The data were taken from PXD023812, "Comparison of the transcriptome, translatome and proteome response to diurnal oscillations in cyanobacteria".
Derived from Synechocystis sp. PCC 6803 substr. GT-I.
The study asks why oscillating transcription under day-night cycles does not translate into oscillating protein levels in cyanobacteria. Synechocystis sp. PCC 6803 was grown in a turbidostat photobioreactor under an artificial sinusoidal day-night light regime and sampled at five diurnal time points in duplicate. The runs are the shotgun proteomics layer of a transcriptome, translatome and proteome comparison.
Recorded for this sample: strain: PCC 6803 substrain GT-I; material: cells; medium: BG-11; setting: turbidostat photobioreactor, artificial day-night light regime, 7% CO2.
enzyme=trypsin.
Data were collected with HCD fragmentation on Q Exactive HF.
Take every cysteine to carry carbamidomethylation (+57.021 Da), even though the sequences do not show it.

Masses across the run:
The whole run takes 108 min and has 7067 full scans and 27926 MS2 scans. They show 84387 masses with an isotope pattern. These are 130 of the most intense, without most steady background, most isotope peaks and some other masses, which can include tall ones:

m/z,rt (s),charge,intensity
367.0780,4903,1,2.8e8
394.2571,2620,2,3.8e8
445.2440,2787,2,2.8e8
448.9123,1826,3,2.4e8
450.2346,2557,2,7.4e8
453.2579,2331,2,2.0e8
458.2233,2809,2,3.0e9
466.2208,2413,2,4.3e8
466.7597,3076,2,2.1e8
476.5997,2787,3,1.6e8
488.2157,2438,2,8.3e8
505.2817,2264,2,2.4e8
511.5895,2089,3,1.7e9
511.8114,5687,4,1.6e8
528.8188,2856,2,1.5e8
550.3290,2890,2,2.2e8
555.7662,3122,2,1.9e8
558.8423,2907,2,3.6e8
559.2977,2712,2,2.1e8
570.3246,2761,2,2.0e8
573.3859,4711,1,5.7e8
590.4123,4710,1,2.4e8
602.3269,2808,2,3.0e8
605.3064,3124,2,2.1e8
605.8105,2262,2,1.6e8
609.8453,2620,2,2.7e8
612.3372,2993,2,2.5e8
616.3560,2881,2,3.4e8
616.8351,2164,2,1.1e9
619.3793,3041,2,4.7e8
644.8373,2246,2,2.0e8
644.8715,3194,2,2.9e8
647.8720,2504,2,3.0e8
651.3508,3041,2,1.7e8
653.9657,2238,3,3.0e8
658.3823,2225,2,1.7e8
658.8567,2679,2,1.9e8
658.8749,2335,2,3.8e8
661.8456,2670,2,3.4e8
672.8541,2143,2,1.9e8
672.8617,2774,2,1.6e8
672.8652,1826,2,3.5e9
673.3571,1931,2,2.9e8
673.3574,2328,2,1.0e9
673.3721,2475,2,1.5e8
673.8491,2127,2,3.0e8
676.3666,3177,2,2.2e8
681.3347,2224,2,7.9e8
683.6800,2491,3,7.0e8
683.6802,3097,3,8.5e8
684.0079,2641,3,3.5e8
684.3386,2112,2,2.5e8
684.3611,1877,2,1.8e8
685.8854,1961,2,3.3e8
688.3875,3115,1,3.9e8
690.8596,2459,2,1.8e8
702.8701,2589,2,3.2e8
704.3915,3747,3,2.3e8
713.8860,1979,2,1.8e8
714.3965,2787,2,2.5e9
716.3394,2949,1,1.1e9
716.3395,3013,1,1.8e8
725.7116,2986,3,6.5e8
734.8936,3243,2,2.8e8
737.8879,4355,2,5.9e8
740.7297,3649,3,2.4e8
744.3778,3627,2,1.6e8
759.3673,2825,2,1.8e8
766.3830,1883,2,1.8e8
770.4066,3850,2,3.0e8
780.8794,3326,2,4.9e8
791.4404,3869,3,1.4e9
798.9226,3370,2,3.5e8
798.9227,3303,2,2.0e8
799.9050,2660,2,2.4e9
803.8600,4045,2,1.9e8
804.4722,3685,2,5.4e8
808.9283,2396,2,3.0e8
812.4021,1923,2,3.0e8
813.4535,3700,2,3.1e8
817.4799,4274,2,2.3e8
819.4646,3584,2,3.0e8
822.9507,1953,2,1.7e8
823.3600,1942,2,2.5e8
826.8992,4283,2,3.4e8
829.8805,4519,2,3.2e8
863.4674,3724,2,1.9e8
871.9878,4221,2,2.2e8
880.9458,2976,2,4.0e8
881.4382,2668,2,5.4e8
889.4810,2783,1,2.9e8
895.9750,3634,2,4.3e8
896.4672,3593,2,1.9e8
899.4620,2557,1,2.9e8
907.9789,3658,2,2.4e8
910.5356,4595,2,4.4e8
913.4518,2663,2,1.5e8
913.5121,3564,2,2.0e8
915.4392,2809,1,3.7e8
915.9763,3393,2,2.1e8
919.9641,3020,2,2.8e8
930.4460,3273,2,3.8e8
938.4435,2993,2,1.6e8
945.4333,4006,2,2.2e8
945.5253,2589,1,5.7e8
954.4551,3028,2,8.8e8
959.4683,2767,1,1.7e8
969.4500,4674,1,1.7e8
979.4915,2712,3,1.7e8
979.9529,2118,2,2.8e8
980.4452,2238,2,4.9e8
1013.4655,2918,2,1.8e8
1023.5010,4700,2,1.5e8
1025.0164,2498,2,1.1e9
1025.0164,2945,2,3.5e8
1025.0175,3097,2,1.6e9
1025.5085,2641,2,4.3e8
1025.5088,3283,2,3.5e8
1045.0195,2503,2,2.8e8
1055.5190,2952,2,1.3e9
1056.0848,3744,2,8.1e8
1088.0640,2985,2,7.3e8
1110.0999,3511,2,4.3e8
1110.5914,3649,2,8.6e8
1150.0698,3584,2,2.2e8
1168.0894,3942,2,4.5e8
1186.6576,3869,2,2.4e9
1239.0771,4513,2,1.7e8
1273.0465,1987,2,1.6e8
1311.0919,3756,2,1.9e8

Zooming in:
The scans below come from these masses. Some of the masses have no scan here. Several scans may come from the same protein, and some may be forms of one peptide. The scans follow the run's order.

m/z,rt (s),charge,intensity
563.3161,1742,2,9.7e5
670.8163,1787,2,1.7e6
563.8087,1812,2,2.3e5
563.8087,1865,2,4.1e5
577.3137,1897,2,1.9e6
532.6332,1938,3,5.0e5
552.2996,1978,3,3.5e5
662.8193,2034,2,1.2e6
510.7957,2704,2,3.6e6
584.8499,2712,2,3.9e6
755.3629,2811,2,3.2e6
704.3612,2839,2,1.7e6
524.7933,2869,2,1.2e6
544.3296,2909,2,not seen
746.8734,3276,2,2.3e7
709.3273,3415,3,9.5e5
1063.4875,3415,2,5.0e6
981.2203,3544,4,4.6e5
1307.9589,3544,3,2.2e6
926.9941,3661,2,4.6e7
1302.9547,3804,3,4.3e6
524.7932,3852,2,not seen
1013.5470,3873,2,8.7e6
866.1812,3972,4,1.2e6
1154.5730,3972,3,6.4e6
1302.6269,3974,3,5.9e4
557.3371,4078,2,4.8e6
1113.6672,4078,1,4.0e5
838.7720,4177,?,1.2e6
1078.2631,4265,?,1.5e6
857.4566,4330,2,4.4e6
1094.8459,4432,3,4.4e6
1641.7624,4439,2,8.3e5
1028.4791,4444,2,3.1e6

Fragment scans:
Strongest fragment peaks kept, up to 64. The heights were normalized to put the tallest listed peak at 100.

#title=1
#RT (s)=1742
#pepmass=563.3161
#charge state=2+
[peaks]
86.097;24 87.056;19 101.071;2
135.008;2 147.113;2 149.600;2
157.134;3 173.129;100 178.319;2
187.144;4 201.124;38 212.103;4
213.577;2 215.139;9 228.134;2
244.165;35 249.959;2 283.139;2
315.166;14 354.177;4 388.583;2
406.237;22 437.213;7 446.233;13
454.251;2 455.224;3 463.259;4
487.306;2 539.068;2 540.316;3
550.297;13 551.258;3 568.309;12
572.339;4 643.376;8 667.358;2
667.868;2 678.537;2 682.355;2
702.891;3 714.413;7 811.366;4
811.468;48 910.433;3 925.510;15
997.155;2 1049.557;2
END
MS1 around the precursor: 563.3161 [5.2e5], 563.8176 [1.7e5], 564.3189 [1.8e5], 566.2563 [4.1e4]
Marked peaks: imm. L/I at 86.097, imm. N at 87.056, y1 at 147.113, a2 at 173.129, internal-TI-CO at 187.144, b2 at 201.124, internal-NP at 212.103, internal-TI at 215.139, internal-IN at 228.134, y2 at 244.165, internal-NPA at 283.139, b3 at 315.166, internal-NPAA at 354.177, y8(2+) at 406.237, y9-H2O(2+) at 454.251, internal-PAANT at 455.224, y9(2+) at 463.259, internal-PAANTI at 568.309, y5 at 572.339, y6 at 643.376, y7 at 714.413, y8 at 811.468, y9 at 925.510
Hits:
1. SINPAANTIPK 99%
Protein: Phycobilisome rod-core linker polypeptide CpcG (cpcG, P73093)

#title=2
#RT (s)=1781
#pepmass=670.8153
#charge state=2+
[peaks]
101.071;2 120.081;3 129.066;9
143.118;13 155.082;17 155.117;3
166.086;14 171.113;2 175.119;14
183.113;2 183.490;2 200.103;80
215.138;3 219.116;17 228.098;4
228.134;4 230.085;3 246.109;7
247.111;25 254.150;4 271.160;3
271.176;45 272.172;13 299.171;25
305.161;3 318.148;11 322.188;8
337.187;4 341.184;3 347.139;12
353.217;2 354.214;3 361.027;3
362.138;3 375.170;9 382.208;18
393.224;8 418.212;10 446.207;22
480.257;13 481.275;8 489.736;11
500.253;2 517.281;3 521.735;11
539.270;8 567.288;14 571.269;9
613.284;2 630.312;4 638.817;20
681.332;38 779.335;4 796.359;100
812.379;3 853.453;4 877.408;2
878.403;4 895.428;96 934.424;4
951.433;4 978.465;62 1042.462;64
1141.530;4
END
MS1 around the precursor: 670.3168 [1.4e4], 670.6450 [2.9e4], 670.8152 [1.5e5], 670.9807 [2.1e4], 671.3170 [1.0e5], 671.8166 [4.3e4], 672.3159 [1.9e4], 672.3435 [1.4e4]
Marked peaks: a2 at 101.071, imm. F at 120.081, b2 at 129.066, internal-AV-CO at 143.118, internal-AV at 171.113, y1 at 175.119, b3 at 200.103, internal-VM(ox)-CO at 219.116, internal-SSA-H2O at 228.098, internal-GAV at 228.134, internal-SSA at 246.109, internal-VM(ox) at 247.111, a4 at 271.176, b4 at 299.171, y2-NH3 at 305.161, internal-AVM(ox) at 318.148, y2 at 322.188, internal-M(ox)VD at 362.138, internal-GAVM(ox) at 375.170, b5-CH4SO at 382.208, y3 at 393.224, a5 at 418.212, b5 at 446.207, y4 at 480.257, b6-CH4SO at 481.275, y9-CH4SO(2+) at 489.736, y9(2+) at 521.735, y10-CH4SO(2+) at 539.270, y5 at 567.288, y10(2+) at 571.269, prec-CH4SO(2+) at 638.817, y6 at 681.332, y7-NH3 at 779.335, y7 at 796.359, y8-H2O at 877.408, y8-NH3 at 878.403, y8 at 895.428, y9-CH4SO at 978.465, y9 at 1042.462, y10 at 1141.530
Hits:
1. AGAVM(ox)VDNSSAFR 99%
Protein: Aspartate-semialdehyde dehydrogenase (asd, Q55512)

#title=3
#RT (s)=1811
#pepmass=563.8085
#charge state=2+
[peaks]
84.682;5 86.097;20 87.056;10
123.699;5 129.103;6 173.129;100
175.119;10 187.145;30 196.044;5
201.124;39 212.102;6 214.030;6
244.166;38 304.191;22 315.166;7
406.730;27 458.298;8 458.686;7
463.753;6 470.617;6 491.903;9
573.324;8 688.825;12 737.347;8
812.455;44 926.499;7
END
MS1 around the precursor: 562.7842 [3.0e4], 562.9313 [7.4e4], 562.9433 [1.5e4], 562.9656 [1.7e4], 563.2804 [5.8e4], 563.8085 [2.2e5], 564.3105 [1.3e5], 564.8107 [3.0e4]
Against scan 1, the neutral mass is about 0.98 Da heavier. Recurring here: that scan's b2, b3 and y2. Shifted by that mass, divided by the ion's charge: scan 1's y5 to 573.324, y8 to 812.455, y8(2+) to 406.730, y9 to 926.499, y9(2+) to 463.753.
Marked peaks: imm. L/I at 86.097, imm. N at 87.056, y1-H2O at 129.103, a2 at 173.129, b2 at 201.124, internal-NP at 212.102, y2 at 244.166, b3 at 315.166, y8(2+) at 406.730, y4 at 458.298, y9(2+) at 463.753, y5 at 573.324, y8 at 812.455, y9 at 926.499
Hits:
1. SINPAAN(deam)TIPK 98%
Protein: Phycobilisome rod-core linker polypeptide CpcG (cpcG, P73093)

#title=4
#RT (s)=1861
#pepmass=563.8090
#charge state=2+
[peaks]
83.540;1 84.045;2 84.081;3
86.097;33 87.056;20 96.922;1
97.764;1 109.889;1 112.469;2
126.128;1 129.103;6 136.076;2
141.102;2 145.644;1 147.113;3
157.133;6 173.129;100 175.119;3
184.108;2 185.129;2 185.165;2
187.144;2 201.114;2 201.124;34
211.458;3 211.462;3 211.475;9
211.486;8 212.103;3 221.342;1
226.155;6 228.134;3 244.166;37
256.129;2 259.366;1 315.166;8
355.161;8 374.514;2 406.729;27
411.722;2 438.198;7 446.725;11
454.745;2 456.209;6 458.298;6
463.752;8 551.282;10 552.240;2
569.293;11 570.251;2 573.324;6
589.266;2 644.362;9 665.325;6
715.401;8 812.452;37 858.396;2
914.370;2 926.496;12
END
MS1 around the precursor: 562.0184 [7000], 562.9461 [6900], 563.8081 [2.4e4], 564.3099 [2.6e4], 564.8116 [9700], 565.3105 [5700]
Same precursor as scan 3. The peaks in common include that scan's b3, y2, y4, y5, y8, y8(2+), y9 and y9(2+).
Marked peaks: imm. K-NH3 at 84.081, imm. L/I at 86.097, imm. N at 87.056, y1-H2O at 129.103, y1 at 147.113, a2 at 173.129, internal-NP-CO at 184.108, b2 at 201.124, internal-NP at 212.103, y2-H2O at 226.155, internal-IN at 228.134, y2 at 244.166, b3 at 315.166, internal-PAAN(deam) at 355.161, y8(2+) at 406.729, y9-H2O(2+) at 454.745, internal-PAAN(deam)T at 456.209, y4 at 458.298, y9(2+) at 463.752, internal-PAAN(deam)TI at 569.293, y5 at 573.324, y6 at 644.362, y7 at 715.401, y8 at 812.452, y9 at 926.496
Hits:
1. SINPAAN(deam)TIPK 99%
Protein: Phycobilisome rod-core linker polypeptide CpcG (cpcG, P73093)

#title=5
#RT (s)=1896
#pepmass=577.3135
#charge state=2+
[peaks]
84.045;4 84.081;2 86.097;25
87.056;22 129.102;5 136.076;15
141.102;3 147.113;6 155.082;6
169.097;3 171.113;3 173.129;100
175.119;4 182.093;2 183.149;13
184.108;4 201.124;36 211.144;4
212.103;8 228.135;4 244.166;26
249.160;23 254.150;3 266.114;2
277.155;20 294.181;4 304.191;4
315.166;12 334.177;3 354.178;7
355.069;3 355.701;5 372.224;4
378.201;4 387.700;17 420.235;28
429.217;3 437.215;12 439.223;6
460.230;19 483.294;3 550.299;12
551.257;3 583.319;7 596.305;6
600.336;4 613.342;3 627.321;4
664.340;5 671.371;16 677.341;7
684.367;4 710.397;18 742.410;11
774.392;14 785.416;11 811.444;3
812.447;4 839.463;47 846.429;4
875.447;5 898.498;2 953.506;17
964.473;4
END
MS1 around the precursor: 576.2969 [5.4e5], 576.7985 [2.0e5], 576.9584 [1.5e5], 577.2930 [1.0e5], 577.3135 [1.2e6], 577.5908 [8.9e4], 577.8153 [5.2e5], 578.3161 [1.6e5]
Relative to scan 1, the neutral mass is about 27.99 Da heavier. Shared peaks include scan 1's b2, b3, y1 and y2. Moved by the same mass, divided by the ion's charge: scan 1's y5 to 600.336, y6 to 671.371, y7 to 742.410, y8 to 839.463, y8(2+) to 420.235.
Marked peaks: imm. K-NH3 at 84.081, imm. L/I at 86.097, imm. N at 87.056, y1-H2O at 129.102, internal-PA-CO at 141.102, y1 at 147.113, internal-PA at 169.097, a2 at 173.129, internal-IP-CO at 183.149, internal-NP-CO at 184.108, b2 at 201.124, internal-IP at 211.144, internal-NP at 212.103, internal-IN at 228.135, y2 at 244.166, b3 at 315.166, internal-NPAA at 354.178, y8(2+) at 420.235, internal-PAANT(fo)I at 596.305, y5 at 600.336, y6 at 671.371, y7 at 742.410, y8 at 839.463, y9 at 953.506
Hits:
1. SINPAANT(fo)IPK 85%
Protein: Phycobilisome rod-core linker polypeptide CpcG (cpcG, P73093)

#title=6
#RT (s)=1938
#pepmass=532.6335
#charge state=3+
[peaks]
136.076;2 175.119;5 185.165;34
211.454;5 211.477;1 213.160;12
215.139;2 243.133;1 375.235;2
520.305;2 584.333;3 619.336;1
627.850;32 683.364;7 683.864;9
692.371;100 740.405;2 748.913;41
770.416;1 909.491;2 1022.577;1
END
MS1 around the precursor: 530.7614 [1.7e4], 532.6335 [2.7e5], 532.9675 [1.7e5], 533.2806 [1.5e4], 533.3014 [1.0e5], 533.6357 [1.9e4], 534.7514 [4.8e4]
Marked peaks: y1 at 175.119, a2 at 185.165, b2 at 213.160, internal-IT at 215.139, internal-LE at 243.133, y3 at 375.235, y9(2+) at 520.305, y10(2+) at 584.333, y11-NH3(2+) at 619.336, y11(2+) at 627.850, y12-H2O(2+) at 683.364, y12-NH3(2+) at 683.864, y12(2+) at 692.371, y13-NH3(2+) at 740.405, y13(2+) at 748.913, y7 at 770.416, y8-NH3 at 909.491, y9-NH3 at 1022.577
Hits:
1. VLESQLRN(-nh3)GQITVR 60%
2. VLESQLRNGQ(-nh3)ITVR 10%
Protein: Phycobilisome rod-core linker polypeptide CpcG (cpcG, P73093), if the peptide is right

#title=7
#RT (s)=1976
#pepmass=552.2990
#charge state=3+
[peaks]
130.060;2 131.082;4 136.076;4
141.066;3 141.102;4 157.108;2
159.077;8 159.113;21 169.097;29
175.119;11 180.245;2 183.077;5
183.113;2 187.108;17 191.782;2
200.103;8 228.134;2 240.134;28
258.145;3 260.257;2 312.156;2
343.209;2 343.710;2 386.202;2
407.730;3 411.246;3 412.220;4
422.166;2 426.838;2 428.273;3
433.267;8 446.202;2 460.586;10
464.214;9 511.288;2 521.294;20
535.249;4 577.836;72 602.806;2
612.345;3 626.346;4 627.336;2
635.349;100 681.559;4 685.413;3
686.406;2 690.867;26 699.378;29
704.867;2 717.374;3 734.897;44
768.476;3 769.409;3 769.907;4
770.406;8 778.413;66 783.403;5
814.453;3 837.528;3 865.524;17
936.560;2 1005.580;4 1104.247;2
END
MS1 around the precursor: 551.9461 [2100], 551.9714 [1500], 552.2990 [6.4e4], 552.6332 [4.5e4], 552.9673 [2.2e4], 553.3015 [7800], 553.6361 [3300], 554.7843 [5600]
Marked peaks: internal-SA-CO at 131.082, internal-SA-H2O at 141.066, y1-H2O at 157.108, internal-SA at 159.077, a2 at 159.113, b2-H2O at 169.097, y1 at 175.119, b2 at 187.108, internal-AQ at 200.103, internal-IN at 228.134, b3-H2O at 240.134, b3 at 258.145, y6(2+) at 343.209, b4 at 386.202, y7(2+) at 407.730, y3-NH3 at 411.246, y3 at 428.273, y9(2+) at 521.294, y10(2+) at 577.836, y11-H2O(2+) at 626.346, y11(2+) at 635.349, y6 at 685.413, y12-NH3(2+) at 690.867, y12(2+) at 699.378, y13(2+) at 734.897, y14-H2O(2+) at 769.409, y14-NH3(2+) at 769.907, y14(2+) at 778.413, y7 at 814.453
Hits:
1. VSAQN(deam)INIEASVPRR 99%
Protein: Phycobilisome rod-core linker polypeptide CpcG (cpcG, P73093)

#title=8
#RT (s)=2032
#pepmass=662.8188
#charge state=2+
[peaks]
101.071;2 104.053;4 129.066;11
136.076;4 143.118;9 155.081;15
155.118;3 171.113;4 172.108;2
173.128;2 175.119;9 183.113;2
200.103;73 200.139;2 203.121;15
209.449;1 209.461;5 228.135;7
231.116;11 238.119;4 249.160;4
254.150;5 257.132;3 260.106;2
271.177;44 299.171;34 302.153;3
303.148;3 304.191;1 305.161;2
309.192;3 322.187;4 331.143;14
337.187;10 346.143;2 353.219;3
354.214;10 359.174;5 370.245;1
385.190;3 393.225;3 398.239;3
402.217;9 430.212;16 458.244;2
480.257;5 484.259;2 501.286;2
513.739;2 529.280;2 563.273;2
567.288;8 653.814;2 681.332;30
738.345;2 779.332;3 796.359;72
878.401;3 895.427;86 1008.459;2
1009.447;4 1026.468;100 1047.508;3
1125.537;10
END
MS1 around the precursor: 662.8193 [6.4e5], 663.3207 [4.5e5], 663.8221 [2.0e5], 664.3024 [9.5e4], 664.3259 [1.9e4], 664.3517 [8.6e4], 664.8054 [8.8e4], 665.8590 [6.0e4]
Against scan 2, the neutral mass is about 15.99 Da lighter. The peaks in common include scan 2's y1, y2, y3, y4, y5, y6, y7 and y8. Moved by the same mass, divided by the ion's charge: scan 2's b5 to 430.212, y9 to 1026.468, y9(2+) to 513.739, y10 to 1125.537, y10(2+) to 563.273.
Marked peaks: a2 at 101.071, imm. M at 104.053, b2 at 129.066, internal-AV-CO at 143.118, internal-AV at 171.113, a3 at 172.108, y1 at 175.119, b3 at 200.103, internal-VM-CO at 203.121, internal-GAV at 228.135, internal-VM at 231.116, a4 at 271.177, b4 at 299.171, internal-AVM at 302.153, y2-NH3 at 305.161, y2 at 322.187, internal-MVD at 346.143, internal-GAVM at 359.174, y3 at 393.225, a5 at 402.217, b5 at 430.212, y4 at 480.257, a6 at 501.286, y9(2+) at 513.739, b6 at 529.280, y10(2+) at 563.273, y5 at 567.288, prec-H2O(2+) at 653.814, y6 at 681.332, y7-NH3 at 779.332, y7 at 796.359, y8-NH3 at 878.401, y8 at 895.427, y9-H2O at 1008.459, y9-NH3 at 1009.447, y9 at 1026.468, y10 at 1125.537
Hits:
1. AGAVMVDNSSAFR 99%
Protein: Aspartate-semialdehyde dehydrogenase (asd, Q55512)

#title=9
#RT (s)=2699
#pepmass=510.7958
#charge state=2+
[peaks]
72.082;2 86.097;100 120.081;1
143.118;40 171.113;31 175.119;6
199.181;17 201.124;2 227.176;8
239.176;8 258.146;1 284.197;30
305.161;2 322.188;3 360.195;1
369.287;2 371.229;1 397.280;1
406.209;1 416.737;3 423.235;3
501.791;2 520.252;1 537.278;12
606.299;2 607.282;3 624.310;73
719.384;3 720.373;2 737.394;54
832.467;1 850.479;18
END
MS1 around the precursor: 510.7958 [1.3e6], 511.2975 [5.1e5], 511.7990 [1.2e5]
Marked peaks: imm. L/I at 86.097, imm. F at 120.081, a2 at 143.118, b2 at 171.113, y1 at 175.119, internal-LL-CO at 199.181, internal-LS at 201.124, internal-LL at 227.176, b3 at 284.197, y2-NH3 at 305.161, y2 at 322.188, y6-H2O(2+) at 360.195, a4 at 369.287, b4 at 397.280, y3-NH3 at 406.209, y7-H2O(2+) at 416.737, y3 at 423.235, prec-H2O(2+) at 501.791, y4-NH3 at 520.252, y4 at 537.278, y5-H2O at 606.299, y5-NH3 at 607.282, y5 at 624.310, y6-H2O at 719.384, y6-NH3 at 720.373, y6 at 737.394, y7-H2O at 832.467, y7 at 850.479
Hits:
1. GLLLSNTFR 99%
Protein: Phycobilisome rod-core linker polypeptide CpcG (cpcG, P73093)

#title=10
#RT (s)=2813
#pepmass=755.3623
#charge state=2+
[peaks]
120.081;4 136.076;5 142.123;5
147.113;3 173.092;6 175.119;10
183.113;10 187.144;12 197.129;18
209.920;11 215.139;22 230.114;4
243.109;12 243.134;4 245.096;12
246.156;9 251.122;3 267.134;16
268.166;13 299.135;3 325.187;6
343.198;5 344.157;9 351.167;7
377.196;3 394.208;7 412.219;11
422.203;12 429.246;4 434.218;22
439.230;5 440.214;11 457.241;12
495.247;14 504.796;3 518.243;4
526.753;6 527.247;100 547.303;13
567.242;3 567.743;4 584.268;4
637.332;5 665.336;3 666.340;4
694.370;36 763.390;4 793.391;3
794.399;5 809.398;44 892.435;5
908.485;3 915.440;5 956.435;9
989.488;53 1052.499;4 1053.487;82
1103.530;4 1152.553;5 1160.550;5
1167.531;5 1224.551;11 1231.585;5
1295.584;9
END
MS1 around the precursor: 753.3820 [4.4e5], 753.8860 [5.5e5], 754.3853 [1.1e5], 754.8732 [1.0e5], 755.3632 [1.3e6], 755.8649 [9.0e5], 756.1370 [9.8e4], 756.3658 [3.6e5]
Marked peaks: imm. F at 120.081, internal-TA at 173.092, y1 at 175.119, a2 at 187.144, b2-H2O at 197.129, b2 at 215.139, internal-TAG at 230.114, internal-AGN at 243.109, internal-PM(ox) at 245.096, y2 at 246.156, b3-H2O at 268.166, b4-H2O at 325.187, b4 at 343.198, internal-TAGN at 344.157, y3 at 377.196, a5 at 429.246, y4 at 434.218, b5-H2O at 439.230, b5-NH3 at 440.214, b5 at 457.241, y9-CH4SO(2+) at 495.247, y9(2+) at 527.247, y5 at 547.303, y10(2+) at 584.268, b7-CH4SO at 637.332, y6 at 694.370, y7 at 809.398, y8-CH4SO at 892.435, y8 at 956.435, y9-CH4SO at 989.488, y9 at 1053.487, y10-CH4SO at 1103.530, y11-CH4SO at 1160.550, y10 at 1167.531, y11 at 1224.551, y12-CH4SO at 1231.585, y12 at 1295.584
Hits:
1. LTAGNPM(ox)N(deam)FLGMAR 99%
Protein: Phycobilisome rod-core linker polypeptide CpcG (cpcG, P73093)

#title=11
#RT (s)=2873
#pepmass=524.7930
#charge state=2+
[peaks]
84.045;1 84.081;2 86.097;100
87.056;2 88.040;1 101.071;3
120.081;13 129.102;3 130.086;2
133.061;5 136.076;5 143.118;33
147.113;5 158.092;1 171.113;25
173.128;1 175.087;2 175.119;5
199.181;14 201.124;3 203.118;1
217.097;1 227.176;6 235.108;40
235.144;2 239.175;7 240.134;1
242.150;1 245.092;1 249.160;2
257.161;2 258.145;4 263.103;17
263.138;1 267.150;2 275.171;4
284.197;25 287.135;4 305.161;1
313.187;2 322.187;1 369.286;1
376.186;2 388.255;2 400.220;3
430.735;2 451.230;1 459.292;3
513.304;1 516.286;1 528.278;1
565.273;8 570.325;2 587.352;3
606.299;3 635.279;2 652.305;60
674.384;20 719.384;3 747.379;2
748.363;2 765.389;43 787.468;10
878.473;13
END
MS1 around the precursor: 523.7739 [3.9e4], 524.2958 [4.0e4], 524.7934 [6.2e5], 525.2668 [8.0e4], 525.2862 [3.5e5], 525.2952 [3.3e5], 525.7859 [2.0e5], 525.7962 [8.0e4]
Compared with scan 9, this peptide measures about 27.99 Da heavier. Recurring here: that scan's b2, b3, y1 and y2. Moved by the same mass: that scan's y3 to 451.230, y4 to 565.273, y5 to 652.305, y6 to 765.389, y7 to 878.473.
Marked peaks: imm. L/I at 86.097, imm. N at 87.056, imm. F at 120.081, a2 at 143.118, y1-NH3 at 158.092, b2 at 171.113, internal-LS-CO at 173.128, y1 at 175.119, internal-LL-CO at 199.181, internal-LS at 201.124, internal-LL at 227.176, b3 at 284.197, y2-NH3 at 305.161, y2 at 322.187, y7-H2O(2+) at 430.735, y3 at 451.230, y4 at 565.273, y5-NH3 at 635.279, y5 at 652.305, y6-H2O at 747.379, y6-NH3 at 748.363, y6 at 765.389, y7 at 878.473
Hits:
1. GLLLSNT(fo)FR 90%
Protein: Phycobilisome rod-core linker polypeptide CpcG (cpcG, P73093)

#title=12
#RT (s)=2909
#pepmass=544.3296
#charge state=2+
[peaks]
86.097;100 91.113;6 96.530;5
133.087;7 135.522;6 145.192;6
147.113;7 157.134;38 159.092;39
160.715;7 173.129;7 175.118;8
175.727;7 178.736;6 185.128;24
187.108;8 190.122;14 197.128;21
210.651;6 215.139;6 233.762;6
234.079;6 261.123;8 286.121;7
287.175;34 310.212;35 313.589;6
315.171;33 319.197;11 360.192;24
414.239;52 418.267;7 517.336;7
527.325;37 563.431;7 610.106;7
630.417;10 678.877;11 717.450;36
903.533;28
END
Marked peaks: imm. L/I at 86.097, y1 at 147.113, a2 at 157.134, imm. W at 159.092, b2 at 185.128, y3 at 319.197, y4 at 418.267, y5 at 517.336, y6 at 630.417, y7 at 717.450, y8 at 903.533
Hits:
1. IAWSIVVATK 99%
Protein: Phycobilisome rod-core linker polypeptide CpcG (cpcG, P73093)

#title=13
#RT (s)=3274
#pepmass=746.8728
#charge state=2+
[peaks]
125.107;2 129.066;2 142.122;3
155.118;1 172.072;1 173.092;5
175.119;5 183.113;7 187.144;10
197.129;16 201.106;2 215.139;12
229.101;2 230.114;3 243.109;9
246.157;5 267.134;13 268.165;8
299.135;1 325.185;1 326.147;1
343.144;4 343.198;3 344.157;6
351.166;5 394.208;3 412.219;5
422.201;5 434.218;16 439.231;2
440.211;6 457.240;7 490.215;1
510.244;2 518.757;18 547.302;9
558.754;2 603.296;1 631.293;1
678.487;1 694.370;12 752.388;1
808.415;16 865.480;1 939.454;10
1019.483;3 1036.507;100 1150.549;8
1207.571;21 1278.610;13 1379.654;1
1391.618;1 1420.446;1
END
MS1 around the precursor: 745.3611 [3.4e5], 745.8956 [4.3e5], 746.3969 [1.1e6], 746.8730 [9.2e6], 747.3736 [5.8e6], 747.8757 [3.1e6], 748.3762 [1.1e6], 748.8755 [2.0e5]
Relative to scan 10, this peptide measures about 16.98 Da lighter. The peaks in common include that scan's b2, b4, b5, y1, y2, y4, y5 and y6. Moved by the same mass, divided by the ion's charge: that scan's y8 to 939.454, y9 to 1036.507, y9(2+) to 518.757, y10 to 1150.549, y11 to 1207.571.
Marked peaks: internal-AG at 129.066, internal-GN at 172.072, internal-TA at 173.092, y1 at 175.119, a2 at 187.144, b2-H2O at 197.129, internal-PM-CO at 201.106, b2 at 215.139, internal-PM at 229.101, internal-TAG at 230.114, internal-AGN at 243.109, y2 at 246.157, b3-H2O at 268.165, b4-H2O at 325.185, internal-NPM at 343.144, b4 at 343.198, internal-TAGN at 344.157, y4 at 434.218, b5-H2O at 439.231, b5-NH3 at 440.211, b5 at 457.240, internal-PMNF at 490.215, y9-NH3(2+) at 510.244, y9(2+) at 518.757, y5 at 547.302, internal-PMNFL at 603.296, y12-NH3(2+) at 631.293, y6 at 694.370, y7 at 808.415, y8 at 939.454, y9-NH3 at 1019.483, y9 at 1036.507, y10 at 1150.549, y11 at 1207.571, y12 at 1278.610, y13 at 1379.654
Hits:
1. LTAGNPMNFLGMAR 99%
Protein: Phycobilisome rod-core linker polypeptide CpcG (cpcG, P73093)

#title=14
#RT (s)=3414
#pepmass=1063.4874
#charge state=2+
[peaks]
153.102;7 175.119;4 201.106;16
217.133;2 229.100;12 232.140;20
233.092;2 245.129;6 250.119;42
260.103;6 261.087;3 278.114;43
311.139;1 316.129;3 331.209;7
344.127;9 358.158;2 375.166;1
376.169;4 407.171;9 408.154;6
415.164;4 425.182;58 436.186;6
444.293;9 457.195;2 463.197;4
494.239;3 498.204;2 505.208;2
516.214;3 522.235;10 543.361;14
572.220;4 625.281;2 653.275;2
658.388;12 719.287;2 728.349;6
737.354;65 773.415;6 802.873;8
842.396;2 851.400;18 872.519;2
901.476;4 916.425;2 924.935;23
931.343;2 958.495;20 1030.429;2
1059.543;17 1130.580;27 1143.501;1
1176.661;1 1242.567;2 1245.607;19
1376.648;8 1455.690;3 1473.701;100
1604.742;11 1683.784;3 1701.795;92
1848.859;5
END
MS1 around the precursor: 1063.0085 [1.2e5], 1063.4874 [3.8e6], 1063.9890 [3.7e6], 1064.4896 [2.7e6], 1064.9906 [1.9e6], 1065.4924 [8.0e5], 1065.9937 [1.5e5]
Marked peaks: y1 at 175.119, internal-PM-CO at 201.106, internal-FP-CO at 217.133, internal-PM at 229.100, y2 at 232.140, internal-FP at 245.129, a2 at 250.119, b2-H2O at 260.103, b2-NH3 at 261.087, b2 at 278.114, internal-YF at 311.139, y3 at 331.209, internal-PMD at 344.127, internal-FPM at 376.169, b3-H2O at 407.171, b3-NH3 at 408.154, internal-PMDA at 415.164, b3 at 425.182, y4 at 444.293, internal-PMPM at 457.195, a4 at 494.239, b4-NH3 at 505.208, internal-PMDAT at 516.214, b4 at 522.235, y5 at 543.361, internal-PMPMD at 572.220, a5 at 625.281, b5 at 653.275, y6 at 658.388, y14-H2O(2+) at 728.349, y14(2+) at 737.354, y7 at 773.415, y15(2+) at 802.873, y16-H2O(2+) at 842.396, y16(2+) at 851.400, y8 at 901.476, y17-NH3(2+) at 916.425, y17(2+) at 924.935, y9 at 958.495, y10 at 1059.543, y11 at 1130.580, y12 at 1245.607, y13 at 1376.648, y14-H2O at 1455.690, y14 at 1473.701, y15 at 1604.742, y16-H2O at 1683.784, y16 at 1701.795, y17 at 1848.859
Hits:
1. NYFPMPMDATGQDDVLVGR 99%
Protein: Aspartate-semialdehyde dehydrogenase (asd, Q55512)

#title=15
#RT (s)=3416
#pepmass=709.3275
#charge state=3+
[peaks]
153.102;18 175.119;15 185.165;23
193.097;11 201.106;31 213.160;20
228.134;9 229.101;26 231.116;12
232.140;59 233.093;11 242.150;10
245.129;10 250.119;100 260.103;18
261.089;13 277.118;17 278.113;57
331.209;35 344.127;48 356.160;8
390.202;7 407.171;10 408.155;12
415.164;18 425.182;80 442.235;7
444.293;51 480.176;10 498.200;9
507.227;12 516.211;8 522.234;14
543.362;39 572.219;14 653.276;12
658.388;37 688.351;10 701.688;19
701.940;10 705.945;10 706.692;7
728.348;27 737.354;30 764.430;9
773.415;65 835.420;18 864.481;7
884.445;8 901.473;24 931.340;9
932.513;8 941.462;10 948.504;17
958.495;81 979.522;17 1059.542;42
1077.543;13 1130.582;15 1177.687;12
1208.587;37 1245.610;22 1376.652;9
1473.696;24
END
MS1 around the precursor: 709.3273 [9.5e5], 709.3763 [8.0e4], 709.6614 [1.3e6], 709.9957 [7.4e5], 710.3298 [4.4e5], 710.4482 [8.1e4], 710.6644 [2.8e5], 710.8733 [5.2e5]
The same neutral mass as scan 14, in a different charge state and at about the same time. Shared peaks include that scan's y8, y9, y10, y11, y12, y13, y14 and y14(2+).
Marked peaks: y1 at 175.119, internal-VL-CO at 185.165, internal-PM-CO at 201.106, internal-VL at 213.160, internal-PM at 229.101, y2 at 232.140, internal-FP at 245.129, a2 at 250.119, b2-H2O at 260.103, b2-NH3 at 261.089, b2 at 278.113, y3 at 331.209, internal-PMD at 344.127, b3-H2O at 407.171, b3-NH3 at 408.155, internal-PMDA at 415.164, b3 at 425.182, y8-H2O(2+) at 442.235, y4 at 444.293, internal-PMDAT at 516.211, b4 at 522.234, y5 at 543.362, internal-PMPMD at 572.219, b5 at 653.276, y6 at 658.388, y14-H2O(2+) at 728.348, y14(2+) at 737.354, y7 at 773.415, y8-NH3 at 884.445, y8 at 901.473, y9-NH3 at 941.462, y9 at 958.495, y10 at 1059.542, y11 at 1130.582, y12 at 1245.610, y13 at 1376.652, y14 at 1473.696
Hits:
1. NYFPMPMDATGQDDVLVGR 99%
Protein: Aspartate-semialdehyde dehydrogenase (asd, Q55512)

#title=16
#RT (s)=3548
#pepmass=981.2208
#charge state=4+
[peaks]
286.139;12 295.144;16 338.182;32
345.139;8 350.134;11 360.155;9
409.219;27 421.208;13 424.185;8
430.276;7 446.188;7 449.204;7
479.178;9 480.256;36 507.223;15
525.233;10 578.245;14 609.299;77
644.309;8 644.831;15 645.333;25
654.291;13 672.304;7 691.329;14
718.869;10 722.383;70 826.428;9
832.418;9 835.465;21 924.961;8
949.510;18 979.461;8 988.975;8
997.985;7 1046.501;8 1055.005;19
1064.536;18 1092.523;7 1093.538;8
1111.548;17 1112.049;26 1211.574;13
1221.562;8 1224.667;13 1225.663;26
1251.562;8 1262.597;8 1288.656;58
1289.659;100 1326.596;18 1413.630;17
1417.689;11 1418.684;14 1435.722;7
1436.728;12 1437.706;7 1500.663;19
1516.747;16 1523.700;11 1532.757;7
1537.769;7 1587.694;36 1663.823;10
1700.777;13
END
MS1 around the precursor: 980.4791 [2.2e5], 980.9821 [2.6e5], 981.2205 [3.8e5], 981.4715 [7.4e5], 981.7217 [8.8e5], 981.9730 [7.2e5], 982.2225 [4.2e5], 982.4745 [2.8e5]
Marked peaks: b3 at 286.139, y2 at 338.182, internal-TEN at 345.139, internal-EGY at 350.134, y3 at 409.219, a4 at 421.208, internal-TTEN at 446.188, b4 at 449.204, internal-EGYE at 479.178, y4 at 480.256, b5 at 578.245, y5 at 609.299, b6 at 691.329, y6 at 722.383, b15(2+) at 832.418, y7 at 835.465, y8 at 949.510, b18-H2O(2+) at 988.975, b18(2+) at 997.985, b19(2+) at 1055.005, y9 at 1064.536, b20(2+) at 1111.548, b20(2+) M+1 at 1112.049, y10 at 1211.574, b11 at 1221.562, y11-CH4SO at 1262.597, y11 at 1326.596, y12 at 1413.630, b13 at 1417.689, b13 M+1 at 1418.684, y13 at 1500.663, b14 at 1516.747, y14-CH4SO at 1523.700, y14 at 1587.694, b15 at 1663.823, y15 at 1700.777
Hits:
1. VEGYEIGSEEKPVVFTTENILSSSDM(ox)DNLIEAAYR 99%
Protein: Phycobilisome rod-core linker polypeptide CpcG (cpcG, P73093)

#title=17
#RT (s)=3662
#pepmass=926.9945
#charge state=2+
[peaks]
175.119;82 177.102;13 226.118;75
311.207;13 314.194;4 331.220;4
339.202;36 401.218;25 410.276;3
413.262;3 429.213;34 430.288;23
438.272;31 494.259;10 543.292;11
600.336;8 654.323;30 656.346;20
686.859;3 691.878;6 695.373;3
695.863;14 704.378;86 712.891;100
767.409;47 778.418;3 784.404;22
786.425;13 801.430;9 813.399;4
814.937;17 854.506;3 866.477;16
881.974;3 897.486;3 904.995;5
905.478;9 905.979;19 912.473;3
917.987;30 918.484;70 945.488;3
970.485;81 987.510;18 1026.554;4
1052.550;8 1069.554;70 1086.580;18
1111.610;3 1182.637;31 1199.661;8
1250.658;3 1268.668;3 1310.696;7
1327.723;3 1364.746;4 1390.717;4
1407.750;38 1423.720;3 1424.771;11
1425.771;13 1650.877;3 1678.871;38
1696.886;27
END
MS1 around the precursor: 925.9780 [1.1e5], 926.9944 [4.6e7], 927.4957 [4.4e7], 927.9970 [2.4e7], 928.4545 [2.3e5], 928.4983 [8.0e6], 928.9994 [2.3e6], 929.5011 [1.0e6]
Marked peaks: y1 at 175.119, internal-PQ at 226.118, y2-NH3 at 314.194, y2 at 331.220, internal-PQI at 339.202, a4 at 401.218, y3-NH3 at 413.262, b4 at 429.213, y3 at 430.288, internal-PQIV at 438.272, y7(2+) at 494.259, y9(2+) at 600.336, b6 at 654.323, y5-NH3 at 656.346, y11-NH3(2+) at 704.378, y11(2+) at 712.891, b7 at 767.409, y6-NH3 at 784.404, y12(2+) at 786.425, y6 at 801.430, y13(2+) at 814.937, b8 at 866.477, prec-H2O(2+) at 917.987, prec-NH3(2+) at 918.484, y7-NH3 at 970.485, y7 at 987.510, b9 at 1052.550, y8-NH3 at 1069.554, y8 at 1086.580, y9-NH3 at 1182.637, y9 at 1199.661, y10-NH3 at 1310.696, y10 at 1327.723, y11-NH3 at 1407.750, y11 at 1424.771, y11 M+1 at 1425.771, a14 at 1650.877, b14 at 1678.871
Hits:
1. (pyro)-QLGFPQIVWQNEVRR 99%
Protein: Phycobilisome rod-core linker polypeptide CpcG (cpcG, P73093)

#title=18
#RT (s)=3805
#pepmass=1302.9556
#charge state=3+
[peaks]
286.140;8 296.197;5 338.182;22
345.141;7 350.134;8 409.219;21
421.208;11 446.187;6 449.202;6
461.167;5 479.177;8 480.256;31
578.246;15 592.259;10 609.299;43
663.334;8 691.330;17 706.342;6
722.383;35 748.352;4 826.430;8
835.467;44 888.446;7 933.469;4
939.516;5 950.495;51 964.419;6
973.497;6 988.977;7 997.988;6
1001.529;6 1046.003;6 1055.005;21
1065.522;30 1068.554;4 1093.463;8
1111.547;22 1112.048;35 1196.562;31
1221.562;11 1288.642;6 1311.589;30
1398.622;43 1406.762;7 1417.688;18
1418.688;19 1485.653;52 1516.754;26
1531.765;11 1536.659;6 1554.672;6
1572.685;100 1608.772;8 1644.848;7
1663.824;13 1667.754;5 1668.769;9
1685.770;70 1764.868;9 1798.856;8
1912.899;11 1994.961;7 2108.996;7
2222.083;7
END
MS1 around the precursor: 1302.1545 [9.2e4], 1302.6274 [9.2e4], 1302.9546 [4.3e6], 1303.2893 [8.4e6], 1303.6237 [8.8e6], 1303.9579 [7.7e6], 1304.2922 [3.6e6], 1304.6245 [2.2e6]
Compared with scan 16, this peptide measures about 15.01 Da lighter. Recurring here: that scan's b19(2+), b20(2+), y2, y3, y4, y5, y6 and y7. Shifted by that mass: scan 16's y10 to 1196.562, y11 to 1311.589, y12 to 1398.622, y13 to 1485.653, y14 to 1572.685.
Marked peaks: b3 at 286.140, internal-PVV at 296.197, y2 at 338.182, internal-TEN at 345.141, internal-EGY at 350.134, y3 at 409.219, a4 at 421.208, internal-TTEN at 446.187, b4 at 449.202, internal-EGYE at 479.177, y4 at 480.256, b5 at 578.246, y5 at 609.299, a6 at 663.334, b6 at 691.330, y6 at 722.383, b7 at 748.352, y7 at 835.467, b17(2+) at 933.469, y8 at 950.495, b9 at 964.419, b18-H2O(2+) at 988.977, b18(2+) at 997.988, b19-H2O(2+) at 1046.003, b19(2+) at 1055.005, y9 at 1065.522, b10 at 1093.463, b20(2+) at 1111.547, b20(2+) M+1 at 1112.048, y10 at 1196.562, b11 at 1221.562, y11 at 1311.589, y12 at 1398.622, b13 at 1417.688, b13 M+1 at 1418.688, y13 at 1485.653, b14 at 1516.754, y14-H2O at 1554.672, y14 at 1572.685, y29(2+) at 1608.772, b15 at 1663.824, y15-H2O at 1667.754, y15-H2O M+1 at 1668.769, y15 at 1685.770, b16 at 1764.868, y16 at 1798.856, y17 at 1912.899, b18 at 1994.961, b19 at 2108.996, b20 at 2222.083
Hits:
1. VEGYEIGSEEKPVVFTTENILSSSDMDN(deam)LIEAAYR 99%
Protein: Phycobilisome rod-core linker polypeptide CpcG (cpcG, P73093)

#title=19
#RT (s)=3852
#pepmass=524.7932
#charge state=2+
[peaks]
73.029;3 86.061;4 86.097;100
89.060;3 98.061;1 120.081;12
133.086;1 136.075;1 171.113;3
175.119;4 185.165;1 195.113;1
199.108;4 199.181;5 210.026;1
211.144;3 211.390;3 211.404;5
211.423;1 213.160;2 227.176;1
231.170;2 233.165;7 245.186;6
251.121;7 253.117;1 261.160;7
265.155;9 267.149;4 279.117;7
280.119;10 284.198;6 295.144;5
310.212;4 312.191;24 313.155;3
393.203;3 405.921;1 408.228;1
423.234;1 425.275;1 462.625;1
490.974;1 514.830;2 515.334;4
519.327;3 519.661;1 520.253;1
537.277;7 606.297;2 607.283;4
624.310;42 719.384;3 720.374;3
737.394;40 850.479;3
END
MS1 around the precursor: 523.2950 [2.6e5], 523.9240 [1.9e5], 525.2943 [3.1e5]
Relative to scan 9, the neutral mass is about 27.99 Da heavier. Recurring here: scan 9's y1, y3, y4, y5, y6 and y7. Shifted by that mass: that scan's b2 to 199.108, b3 to 312.191, b4 to 425.275.
Marked peaks: imm. L/I at 86.097, imm. F at 120.081, a2 at 171.113, y1 at 175.119, b2 at 199.108, internal-LL-CO at 199.181, internal-LL at 227.176, a3 at 284.198, b3 at 312.191, y3 at 423.234, b4 at 425.275, y4-NH3 at 520.253, y4 at 537.277, y5-H2O at 606.297, y5-NH3 at 607.283, y5 at 624.310, y6-H2O at 719.384, y6-NH3 at 720.374, y6 at 737.394, y7 at 850.479
Hits:
1. (fo)-GLLLSNTFR 90%
Protein: Phycobilisome rod-core linker polypeptide CpcG (cpcG, P73093)

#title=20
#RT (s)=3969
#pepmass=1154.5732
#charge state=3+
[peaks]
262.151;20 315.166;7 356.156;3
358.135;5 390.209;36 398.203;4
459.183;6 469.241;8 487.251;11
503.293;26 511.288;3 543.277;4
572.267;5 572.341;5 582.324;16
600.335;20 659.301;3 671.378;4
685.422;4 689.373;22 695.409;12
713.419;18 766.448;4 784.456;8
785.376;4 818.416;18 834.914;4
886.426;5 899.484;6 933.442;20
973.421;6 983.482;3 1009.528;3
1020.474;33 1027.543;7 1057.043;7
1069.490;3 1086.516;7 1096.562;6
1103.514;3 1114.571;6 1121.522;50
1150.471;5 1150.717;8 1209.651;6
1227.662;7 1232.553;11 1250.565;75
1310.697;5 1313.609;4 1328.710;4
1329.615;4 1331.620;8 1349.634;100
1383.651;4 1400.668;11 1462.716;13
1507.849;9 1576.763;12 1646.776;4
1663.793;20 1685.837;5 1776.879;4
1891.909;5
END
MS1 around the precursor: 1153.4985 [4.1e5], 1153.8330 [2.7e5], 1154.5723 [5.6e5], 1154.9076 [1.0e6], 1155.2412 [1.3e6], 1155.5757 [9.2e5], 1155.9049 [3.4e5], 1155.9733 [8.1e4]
Marked peaks: y2 at 262.151, internal-LSN at 315.166, internal-NQD at 358.135, y3 at 390.209, internal-TNQD at 459.183, y4 at 503.293, b6-H2O at 511.288, a7 at 572.341, b7-H2O at 582.324, b7 at 600.335, a8 at 685.422, y5 at 689.373, b8-H2O at 695.409, b8 at 713.419, b9-H2O at 766.448, b9 at 784.456, y6 at 818.416, b10 at 899.484, y7 at 933.442, b11-H2O at 1009.528, y8 at 1020.474, b11 at 1027.543, b12-H2O at 1096.562, y9-H2O at 1103.514, b12 at 1114.571, y9 at 1121.522, b13-H2O at 1209.651, b13 at 1227.662, y10-H2O at 1232.553, y10 at 1250.565, b14-H2O at 1310.697, b14 at 1328.710, y11-H2O at 1331.620, y11 at 1349.634, y12 at 1462.716, y13 at 1576.763, y14-NH3 at 1646.776, y14 at 1663.793, b17 at 1685.837, y15 at 1776.879, y16 at 1891.909
Hits:
1. IIGSGTAIADQSLTNQDLSNIVETSDEWIQSR 99%
Protein: Beta-ketoacyl-[acyl-carrier-protein] synthase III (fabH, P73951)

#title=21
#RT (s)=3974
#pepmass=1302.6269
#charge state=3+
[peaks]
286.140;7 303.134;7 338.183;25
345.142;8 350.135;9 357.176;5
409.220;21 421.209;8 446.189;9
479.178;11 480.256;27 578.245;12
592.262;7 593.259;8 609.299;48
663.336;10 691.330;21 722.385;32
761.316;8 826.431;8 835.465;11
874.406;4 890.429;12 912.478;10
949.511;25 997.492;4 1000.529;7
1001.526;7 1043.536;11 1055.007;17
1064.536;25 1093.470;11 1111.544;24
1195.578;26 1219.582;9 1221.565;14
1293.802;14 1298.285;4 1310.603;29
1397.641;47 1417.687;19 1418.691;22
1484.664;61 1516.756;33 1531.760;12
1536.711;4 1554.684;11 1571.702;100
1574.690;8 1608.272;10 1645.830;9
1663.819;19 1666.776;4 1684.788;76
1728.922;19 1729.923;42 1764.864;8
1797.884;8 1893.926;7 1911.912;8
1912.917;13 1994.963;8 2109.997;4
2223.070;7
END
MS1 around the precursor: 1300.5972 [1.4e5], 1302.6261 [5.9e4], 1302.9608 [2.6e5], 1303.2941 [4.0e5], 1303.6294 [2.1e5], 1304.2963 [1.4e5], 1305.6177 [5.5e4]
Compared with scan 18, this peptide measures about 0.99 Da lighter. Recurring here: scan 18's b19(2+), b20(2+), y2, y3, y4, y5, y6 and y7. Moved by the same mass: scan 18's y8 to 949.511, y9 to 1064.536, y10 to 1195.578, y11 to 1310.603, y12 to 1397.641.
Marked peaks: b3 at 286.140, y2 at 338.183, internal-TEN at 345.142, internal-EGY at 350.135, internal-ENI at 357.176, y3 at 409.220, internal-TTEN at 446.189, internal-EGYE at 479.178, y4 at 480.256, b5 at 578.245, y5 at 609.299, a6 at 663.336, b6 at 691.330, y6 at 722.385, y7 at 835.465, y16-H2O(2+) at 890.429, y8 at 949.511, b19(2+) at 1055.007, y9 at 1064.536, b10 at 1093.470, b20(2+) at 1111.544, y10 at 1195.578, b11 at 1221.565, y11 at 1310.603, y12 at 1397.641, b13 at 1417.687, b13 M+1 at 1418.691, y13 at 1484.664, b14 at 1516.756, y14-NH3 at 1554.684, y14 at 1571.702, y29(2+) at 1608.272, b15 at 1663.819, y15-H2O at 1666.776, y15 at 1684.788, b16 at 1764.864, y16 at 1797.884, y17 at 1911.912, y17 M+1 at 1912.917, b18 at 1994.963
Hits:
1. VEGYEIGSEEKPVVFTTENILSSSDMDNLIEAAYR 99%
Protein: Phycobilisome rod-core linker polypeptide CpcG (cpcG, P73093)

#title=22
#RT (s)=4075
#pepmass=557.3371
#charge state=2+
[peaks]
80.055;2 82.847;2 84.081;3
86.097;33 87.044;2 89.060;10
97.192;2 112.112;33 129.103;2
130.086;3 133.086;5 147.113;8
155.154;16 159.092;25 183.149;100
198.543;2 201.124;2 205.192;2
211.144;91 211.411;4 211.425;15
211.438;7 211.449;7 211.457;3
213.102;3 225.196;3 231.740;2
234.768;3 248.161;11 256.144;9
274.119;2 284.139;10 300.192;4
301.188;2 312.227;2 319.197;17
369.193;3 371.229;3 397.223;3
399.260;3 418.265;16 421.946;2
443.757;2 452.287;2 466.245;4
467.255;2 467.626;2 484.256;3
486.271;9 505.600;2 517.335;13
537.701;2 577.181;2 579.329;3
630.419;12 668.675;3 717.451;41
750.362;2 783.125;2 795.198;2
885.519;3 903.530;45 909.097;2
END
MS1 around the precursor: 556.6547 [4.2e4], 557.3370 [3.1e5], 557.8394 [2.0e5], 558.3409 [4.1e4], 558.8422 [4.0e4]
Against scan 12, this peptide measures about 26.01 Da heavier. The peaks in common include scan 12's y1, y3, y4, y5, y6, y7 and y8. Shifted by that mass: scan 12's b2 to 211.144.
Marked peaks: imm. K-NH3 at 84.081, imm. L/I at 86.097, a1 at 112.112, y1-H2O at 129.103, y1-NH3 at 130.086, y1 at 147.113, imm. W at 159.092, a2 at 183.149, internal-SI at 201.124, b2 at 211.144, y2 at 248.161, internal-WS at 274.119, internal-SIV at 300.192, y3-H2O at 301.188, internal-IVV at 312.227, y3 at 319.197, internal-VVAT at 371.229, b3 at 397.223, internal-SIVV at 399.260, y4 at 418.265, y8-NH3(2+) at 443.757, b4-H2O at 466.245, b4 at 484.256, internal-WSIV at 486.271, y5 at 517.335, b5-H2O at 579.329, y6 at 630.419, y7 at 717.451, y8-H2O at 885.519, y8 at 903.530
Hits:
1. (+26)-IAWSIVVATK 85%
Protein: Phycobilisome rod-core linker polypeptide CpcG (cpcG, P73093)

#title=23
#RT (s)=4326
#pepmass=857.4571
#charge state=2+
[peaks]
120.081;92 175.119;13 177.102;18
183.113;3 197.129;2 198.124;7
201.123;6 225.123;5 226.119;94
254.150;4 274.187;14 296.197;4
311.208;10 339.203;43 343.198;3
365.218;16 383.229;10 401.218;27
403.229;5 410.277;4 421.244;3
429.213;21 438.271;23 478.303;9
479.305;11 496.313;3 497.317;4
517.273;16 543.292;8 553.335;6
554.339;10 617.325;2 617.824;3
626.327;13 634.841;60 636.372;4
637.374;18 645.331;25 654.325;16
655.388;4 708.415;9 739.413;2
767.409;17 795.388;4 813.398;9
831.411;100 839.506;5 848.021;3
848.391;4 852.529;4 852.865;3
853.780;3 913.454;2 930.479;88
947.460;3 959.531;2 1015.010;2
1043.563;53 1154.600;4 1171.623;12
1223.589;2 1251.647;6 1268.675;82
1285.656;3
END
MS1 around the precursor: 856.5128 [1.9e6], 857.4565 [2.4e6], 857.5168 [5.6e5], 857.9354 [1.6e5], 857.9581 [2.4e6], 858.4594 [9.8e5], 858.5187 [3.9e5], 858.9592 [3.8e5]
Marked peaks: imm. F at 120.081, y1 at 175.119, internal-PQ-CO at 198.124, b2-NH3 at 225.123, internal-PQ at 226.119, y2 at 274.187, internal-PQI at 339.203, y3 at 403.229, b4-NH3 at 429.213, internal-PQIV at 438.271, y4 at 517.273, b5 at 543.292, y10-NH3(2+) at 626.327, y10(2+) at 634.841, y5 at 645.331, b6-NH3 at 654.325, b7-NH3 at 767.409, y6-H2O at 813.398, y6 at 831.411, y7-NH3 at 913.454, y7 at 930.479, y8 at 1043.563, y9-NH3 at 1154.600, y9 at 1171.623, y10-NH3 at 1251.647, y10 at 1268.675
Hits:
1. QLGFPQIVWQNEVR 99%
Protein: Phycobilisome rod-core linker polypeptide CpcG (cpcG, P73093)

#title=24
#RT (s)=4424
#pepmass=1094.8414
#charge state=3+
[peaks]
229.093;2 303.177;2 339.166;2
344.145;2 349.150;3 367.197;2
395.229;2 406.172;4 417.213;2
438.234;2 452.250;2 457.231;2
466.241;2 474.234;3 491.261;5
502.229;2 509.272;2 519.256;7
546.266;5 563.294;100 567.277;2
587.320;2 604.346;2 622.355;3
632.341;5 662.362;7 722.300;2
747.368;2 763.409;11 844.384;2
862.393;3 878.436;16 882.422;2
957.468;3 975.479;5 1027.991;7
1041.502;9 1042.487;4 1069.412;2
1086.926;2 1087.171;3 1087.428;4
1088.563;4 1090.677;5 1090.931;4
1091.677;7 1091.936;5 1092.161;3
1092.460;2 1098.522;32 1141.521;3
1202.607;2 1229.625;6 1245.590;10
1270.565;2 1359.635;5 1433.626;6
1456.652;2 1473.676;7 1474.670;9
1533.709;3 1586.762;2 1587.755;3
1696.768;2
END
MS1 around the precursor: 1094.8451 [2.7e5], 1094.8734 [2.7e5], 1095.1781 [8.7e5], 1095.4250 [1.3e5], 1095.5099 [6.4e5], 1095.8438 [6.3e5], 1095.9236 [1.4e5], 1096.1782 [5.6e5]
Marked peaks: internal-NN at 229.093, y2 at 303.177, internal-IDD at 344.145, b3 at 349.150, b4 at 406.172, internal-LIDD at 457.231, y3 at 466.241, a5 at 491.261, b5-NH3 at 502.229, b5 at 519.256, y4-NH3 at 546.266, y4 at 563.294, a6 at 604.346, b6 at 632.341, y5 at 662.362, b7 at 747.368, y6 at 763.409, b8-H2O at 844.384, b8 at 862.393, y7 at 878.436, b9-H2O at 957.468, b9 at 975.479, y8 at 1041.502, b10 at 1088.563, y9 at 1098.522, b11 at 1202.607, y10 at 1245.590, y11 at 1359.635, y12-NH3 at 1456.652, y12 at 1473.676, y12 M+1 at 1474.670, b14 at 1533.709, y13 at 1586.762, y13 M+1 at 1587.755, b15 at 1696.768
Hits:
1. GYQGLIDDLLNSDEYLNNFGYDTVPYQR 99%
Protein: Phycobilisome rod-core linker polypeptide CpcG (cpcG, P73093)

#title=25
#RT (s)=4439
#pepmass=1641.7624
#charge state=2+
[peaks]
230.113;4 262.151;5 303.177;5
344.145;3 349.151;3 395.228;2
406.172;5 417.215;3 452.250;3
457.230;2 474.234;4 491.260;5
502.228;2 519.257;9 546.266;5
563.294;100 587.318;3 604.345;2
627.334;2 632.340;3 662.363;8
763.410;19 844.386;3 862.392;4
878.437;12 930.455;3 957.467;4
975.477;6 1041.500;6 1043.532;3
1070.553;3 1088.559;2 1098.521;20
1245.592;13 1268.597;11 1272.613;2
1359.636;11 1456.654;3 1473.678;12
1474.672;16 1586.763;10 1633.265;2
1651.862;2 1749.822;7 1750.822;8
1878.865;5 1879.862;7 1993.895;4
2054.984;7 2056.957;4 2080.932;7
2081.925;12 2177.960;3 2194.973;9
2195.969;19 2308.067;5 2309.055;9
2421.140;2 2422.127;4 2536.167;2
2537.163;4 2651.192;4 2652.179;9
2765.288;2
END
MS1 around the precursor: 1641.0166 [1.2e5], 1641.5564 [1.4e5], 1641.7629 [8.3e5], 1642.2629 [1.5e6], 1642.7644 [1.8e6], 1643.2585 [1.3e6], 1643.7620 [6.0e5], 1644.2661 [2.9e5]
Same neutral mass as scan 24, at another charge and at about the same time. Shared peaks include that scan's y6, y7, y8, y9, y10, y11, y12 and y13.
Marked peaks: y2 at 303.177, internal-IDD at 344.145, b3 at 349.151, b4 at 406.172, internal-LIDD at 457.230, a5 at 491.260, b5-NH3 at 502.228, b5 at 519.257, y4-NH3 at 546.266, y4 at 563.294, a6 at 604.345, b6 at 632.340, y5 at 662.363, y6 at 763.410, b8-H2O at 844.386, b8 at 862.392, y7 at 878.437, b9-H2O at 957.467, b9 at 975.477, y8 at 1041.500, b10-H2O at 1070.553, b10 at 1088.559, y9 at 1098.521, y10 at 1245.592, y21(2+) at 1268.597, b12-NH3 at 1272.613, y11 at 1359.636, y12-NH3 at 1456.654, y12 at 1473.678, y12 M+1 at 1474.672, y13 at 1586.763, prec-NH3(2+) at 1633.265, y14 at 1749.822, y14 M+1 at 1750.822, y15 at 1878.865, y15 M+1 at 1879.862, y16 at 1993.895, y17 at 2080.932, y17 M+1 at 2081.925, y18-NH3 at 2177.960, y18 at 2194.973, y18 M+1 at 2195.969, y19 at 2308.067, y19 M+1 at 2309.055, y20 at 2421.140, y20 M+1 at 2422.127, y21 at 2536.167, y21 M+1 at 2537.163, y22 at 2651.192, y22 M+1 at 2652.179
Hits:
1. GYQGLIDDLLNSDEYLNNFGYDTVPYQR 99%
Protein: Phycobilisome rod-core linker polypeptide CpcG (cpcG, P73093)

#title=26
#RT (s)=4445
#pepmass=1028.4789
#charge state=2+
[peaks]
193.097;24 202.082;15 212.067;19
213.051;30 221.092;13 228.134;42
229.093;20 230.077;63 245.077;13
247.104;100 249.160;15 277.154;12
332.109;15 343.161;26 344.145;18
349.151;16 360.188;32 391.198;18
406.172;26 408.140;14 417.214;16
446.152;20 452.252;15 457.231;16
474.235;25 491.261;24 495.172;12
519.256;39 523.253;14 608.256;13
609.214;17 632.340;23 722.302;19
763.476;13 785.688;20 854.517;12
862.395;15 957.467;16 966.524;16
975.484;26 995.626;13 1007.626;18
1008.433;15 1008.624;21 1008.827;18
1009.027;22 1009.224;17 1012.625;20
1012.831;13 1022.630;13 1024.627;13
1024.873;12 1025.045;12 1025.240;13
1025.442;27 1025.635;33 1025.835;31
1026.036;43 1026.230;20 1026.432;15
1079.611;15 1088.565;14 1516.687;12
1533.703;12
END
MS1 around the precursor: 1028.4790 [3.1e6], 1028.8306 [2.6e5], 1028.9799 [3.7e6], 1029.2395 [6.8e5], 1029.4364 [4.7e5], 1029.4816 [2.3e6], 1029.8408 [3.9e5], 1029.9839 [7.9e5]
Relative to scan 24, the neutral mass is about 1226.56 Da lighter. The peaks in common include scan 24's b3, b4, b5, b6, b8, b9, b10 and b14.
Marked peaks: a2 at 193.097, b2 at 221.092, y2-H2O at 229.093, y2-NH3 at 230.077, y2 at 247.104, internal-SDE at 332.109, y3-NH3 at 343.161, internal-IDD at 344.145, b3 at 349.151, y3 at 360.188, internal-YLN at 391.198, b4 at 406.172, internal-DEY at 408.140, internal-NSDE at 446.152, internal-LIDD at 457.231, a5 at 491.261, internal-SDEY at 495.172, b5 at 519.256, y4 at 523.253, b6 at 632.340, b8 at 862.395, b9-H2O at 957.467, b9 at 975.484, b10 at 1088.565, b14-NH3 at 1516.687, b14 at 1533.703
Hits:
1. GYQGLIDDLLNSDEYLNN 99%
Protein: Phycobilisome rod-core linker polypeptide CpcG (cpcG, P73093)

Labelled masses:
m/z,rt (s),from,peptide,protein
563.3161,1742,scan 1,SINPAANTIPK,cpcG
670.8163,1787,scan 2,AGAVM(ox)VDNSSAFR,asd
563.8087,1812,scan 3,SINPAAN(deam)TIPK,cpcG
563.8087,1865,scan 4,SINPAAN(deam)TIPK,cpcG
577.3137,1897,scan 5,SINPAANT(fo)IPK,cpcG
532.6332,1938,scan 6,VLESQLRN(-nh3)GQITVR (uncertain),"cpcG, if the peptide is right"
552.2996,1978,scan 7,VSAQN(deam)INIEASVPRR,cpcG
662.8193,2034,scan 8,AGAVMVDNSSAFR,asd
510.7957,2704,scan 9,GLLLSNTFR,cpcG
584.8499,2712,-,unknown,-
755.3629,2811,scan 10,LTAGNPM(ox)N(deam)FLGMAR,cpcG
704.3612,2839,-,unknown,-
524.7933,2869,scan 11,GLLLSNT(fo)FR,cpcG
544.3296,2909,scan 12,IAWSIVVATK,cpcG
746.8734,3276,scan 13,LTAGNPMNFLGMAR,cpcG
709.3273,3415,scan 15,NYFPMPMDATGQDDVLVGR,asd
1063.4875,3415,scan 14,NYFPMPMDATGQDDVLVGR,asd
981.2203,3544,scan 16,VEGYEIGSEEKPVVFTTENILSSSDM(ox)DNLIEAAYR,cpcG
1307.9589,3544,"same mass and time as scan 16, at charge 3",VEGYEIGSEEKPVVFTTENILSSSDM(ox)DNLIEAAYR,cpcG
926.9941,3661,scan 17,(pyro)-QLGFPQIVWQNEVRR,cpcG
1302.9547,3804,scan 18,VEGYEIGSEEKPVVFTTENILSSSDMDN(deam)LIEAAYR,cpcG
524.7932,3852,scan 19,(fo)-GLLLSNTFR,cpcG
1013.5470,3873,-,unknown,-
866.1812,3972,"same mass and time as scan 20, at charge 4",IIGSGTAIADQSLTNQDLSNIVETSDEWIQSR,fabH
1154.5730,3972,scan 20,IIGSGTAIADQSLTNQDLSNIVETSDEWIQSR,fabH
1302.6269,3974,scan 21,VEGYEIGSEEKPVVFTTENILSSSDMDNLIEAAYR,cpcG
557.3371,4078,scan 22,(+26)-IAWSIVVATK,cpcG
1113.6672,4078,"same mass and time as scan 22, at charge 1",(+26)-IAWSIVVATK,cpcG
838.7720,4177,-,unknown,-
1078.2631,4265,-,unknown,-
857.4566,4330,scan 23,QLGFPQIVWQNEVR,cpcG
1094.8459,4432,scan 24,GYQGLIDDLLNSDEYLNNFGYDTVPYQR,cpcG
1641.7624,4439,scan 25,GYQGLIDDLLNSDEYLNNFGYDTVPYQR,cpcG
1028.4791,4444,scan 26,GYQGLIDDLLNSDEYLNN,cpcG

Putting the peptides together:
- Scans 1, 3, 4, 5, 7, 9, 10, 11, 12, 13, 16, 17, 18, 19, 21, 22, 23, 24, 25 and 26: 10 peptides of Phycobilisome rod-core linker polypeptide CpcG (cpcG, P73093). These scans cover residues 17-51, 83-91, 123-160, 188-202 and 210-249 of its 249 residues. Scan 6 may belong here too.
- Scans 2, 8, 14 and 15: 2 peptides of Aspartate-semialdehyde dehydrogenase (asd, Q55512). These scans cover residues 89-101 and 279-297 of its 338 residues.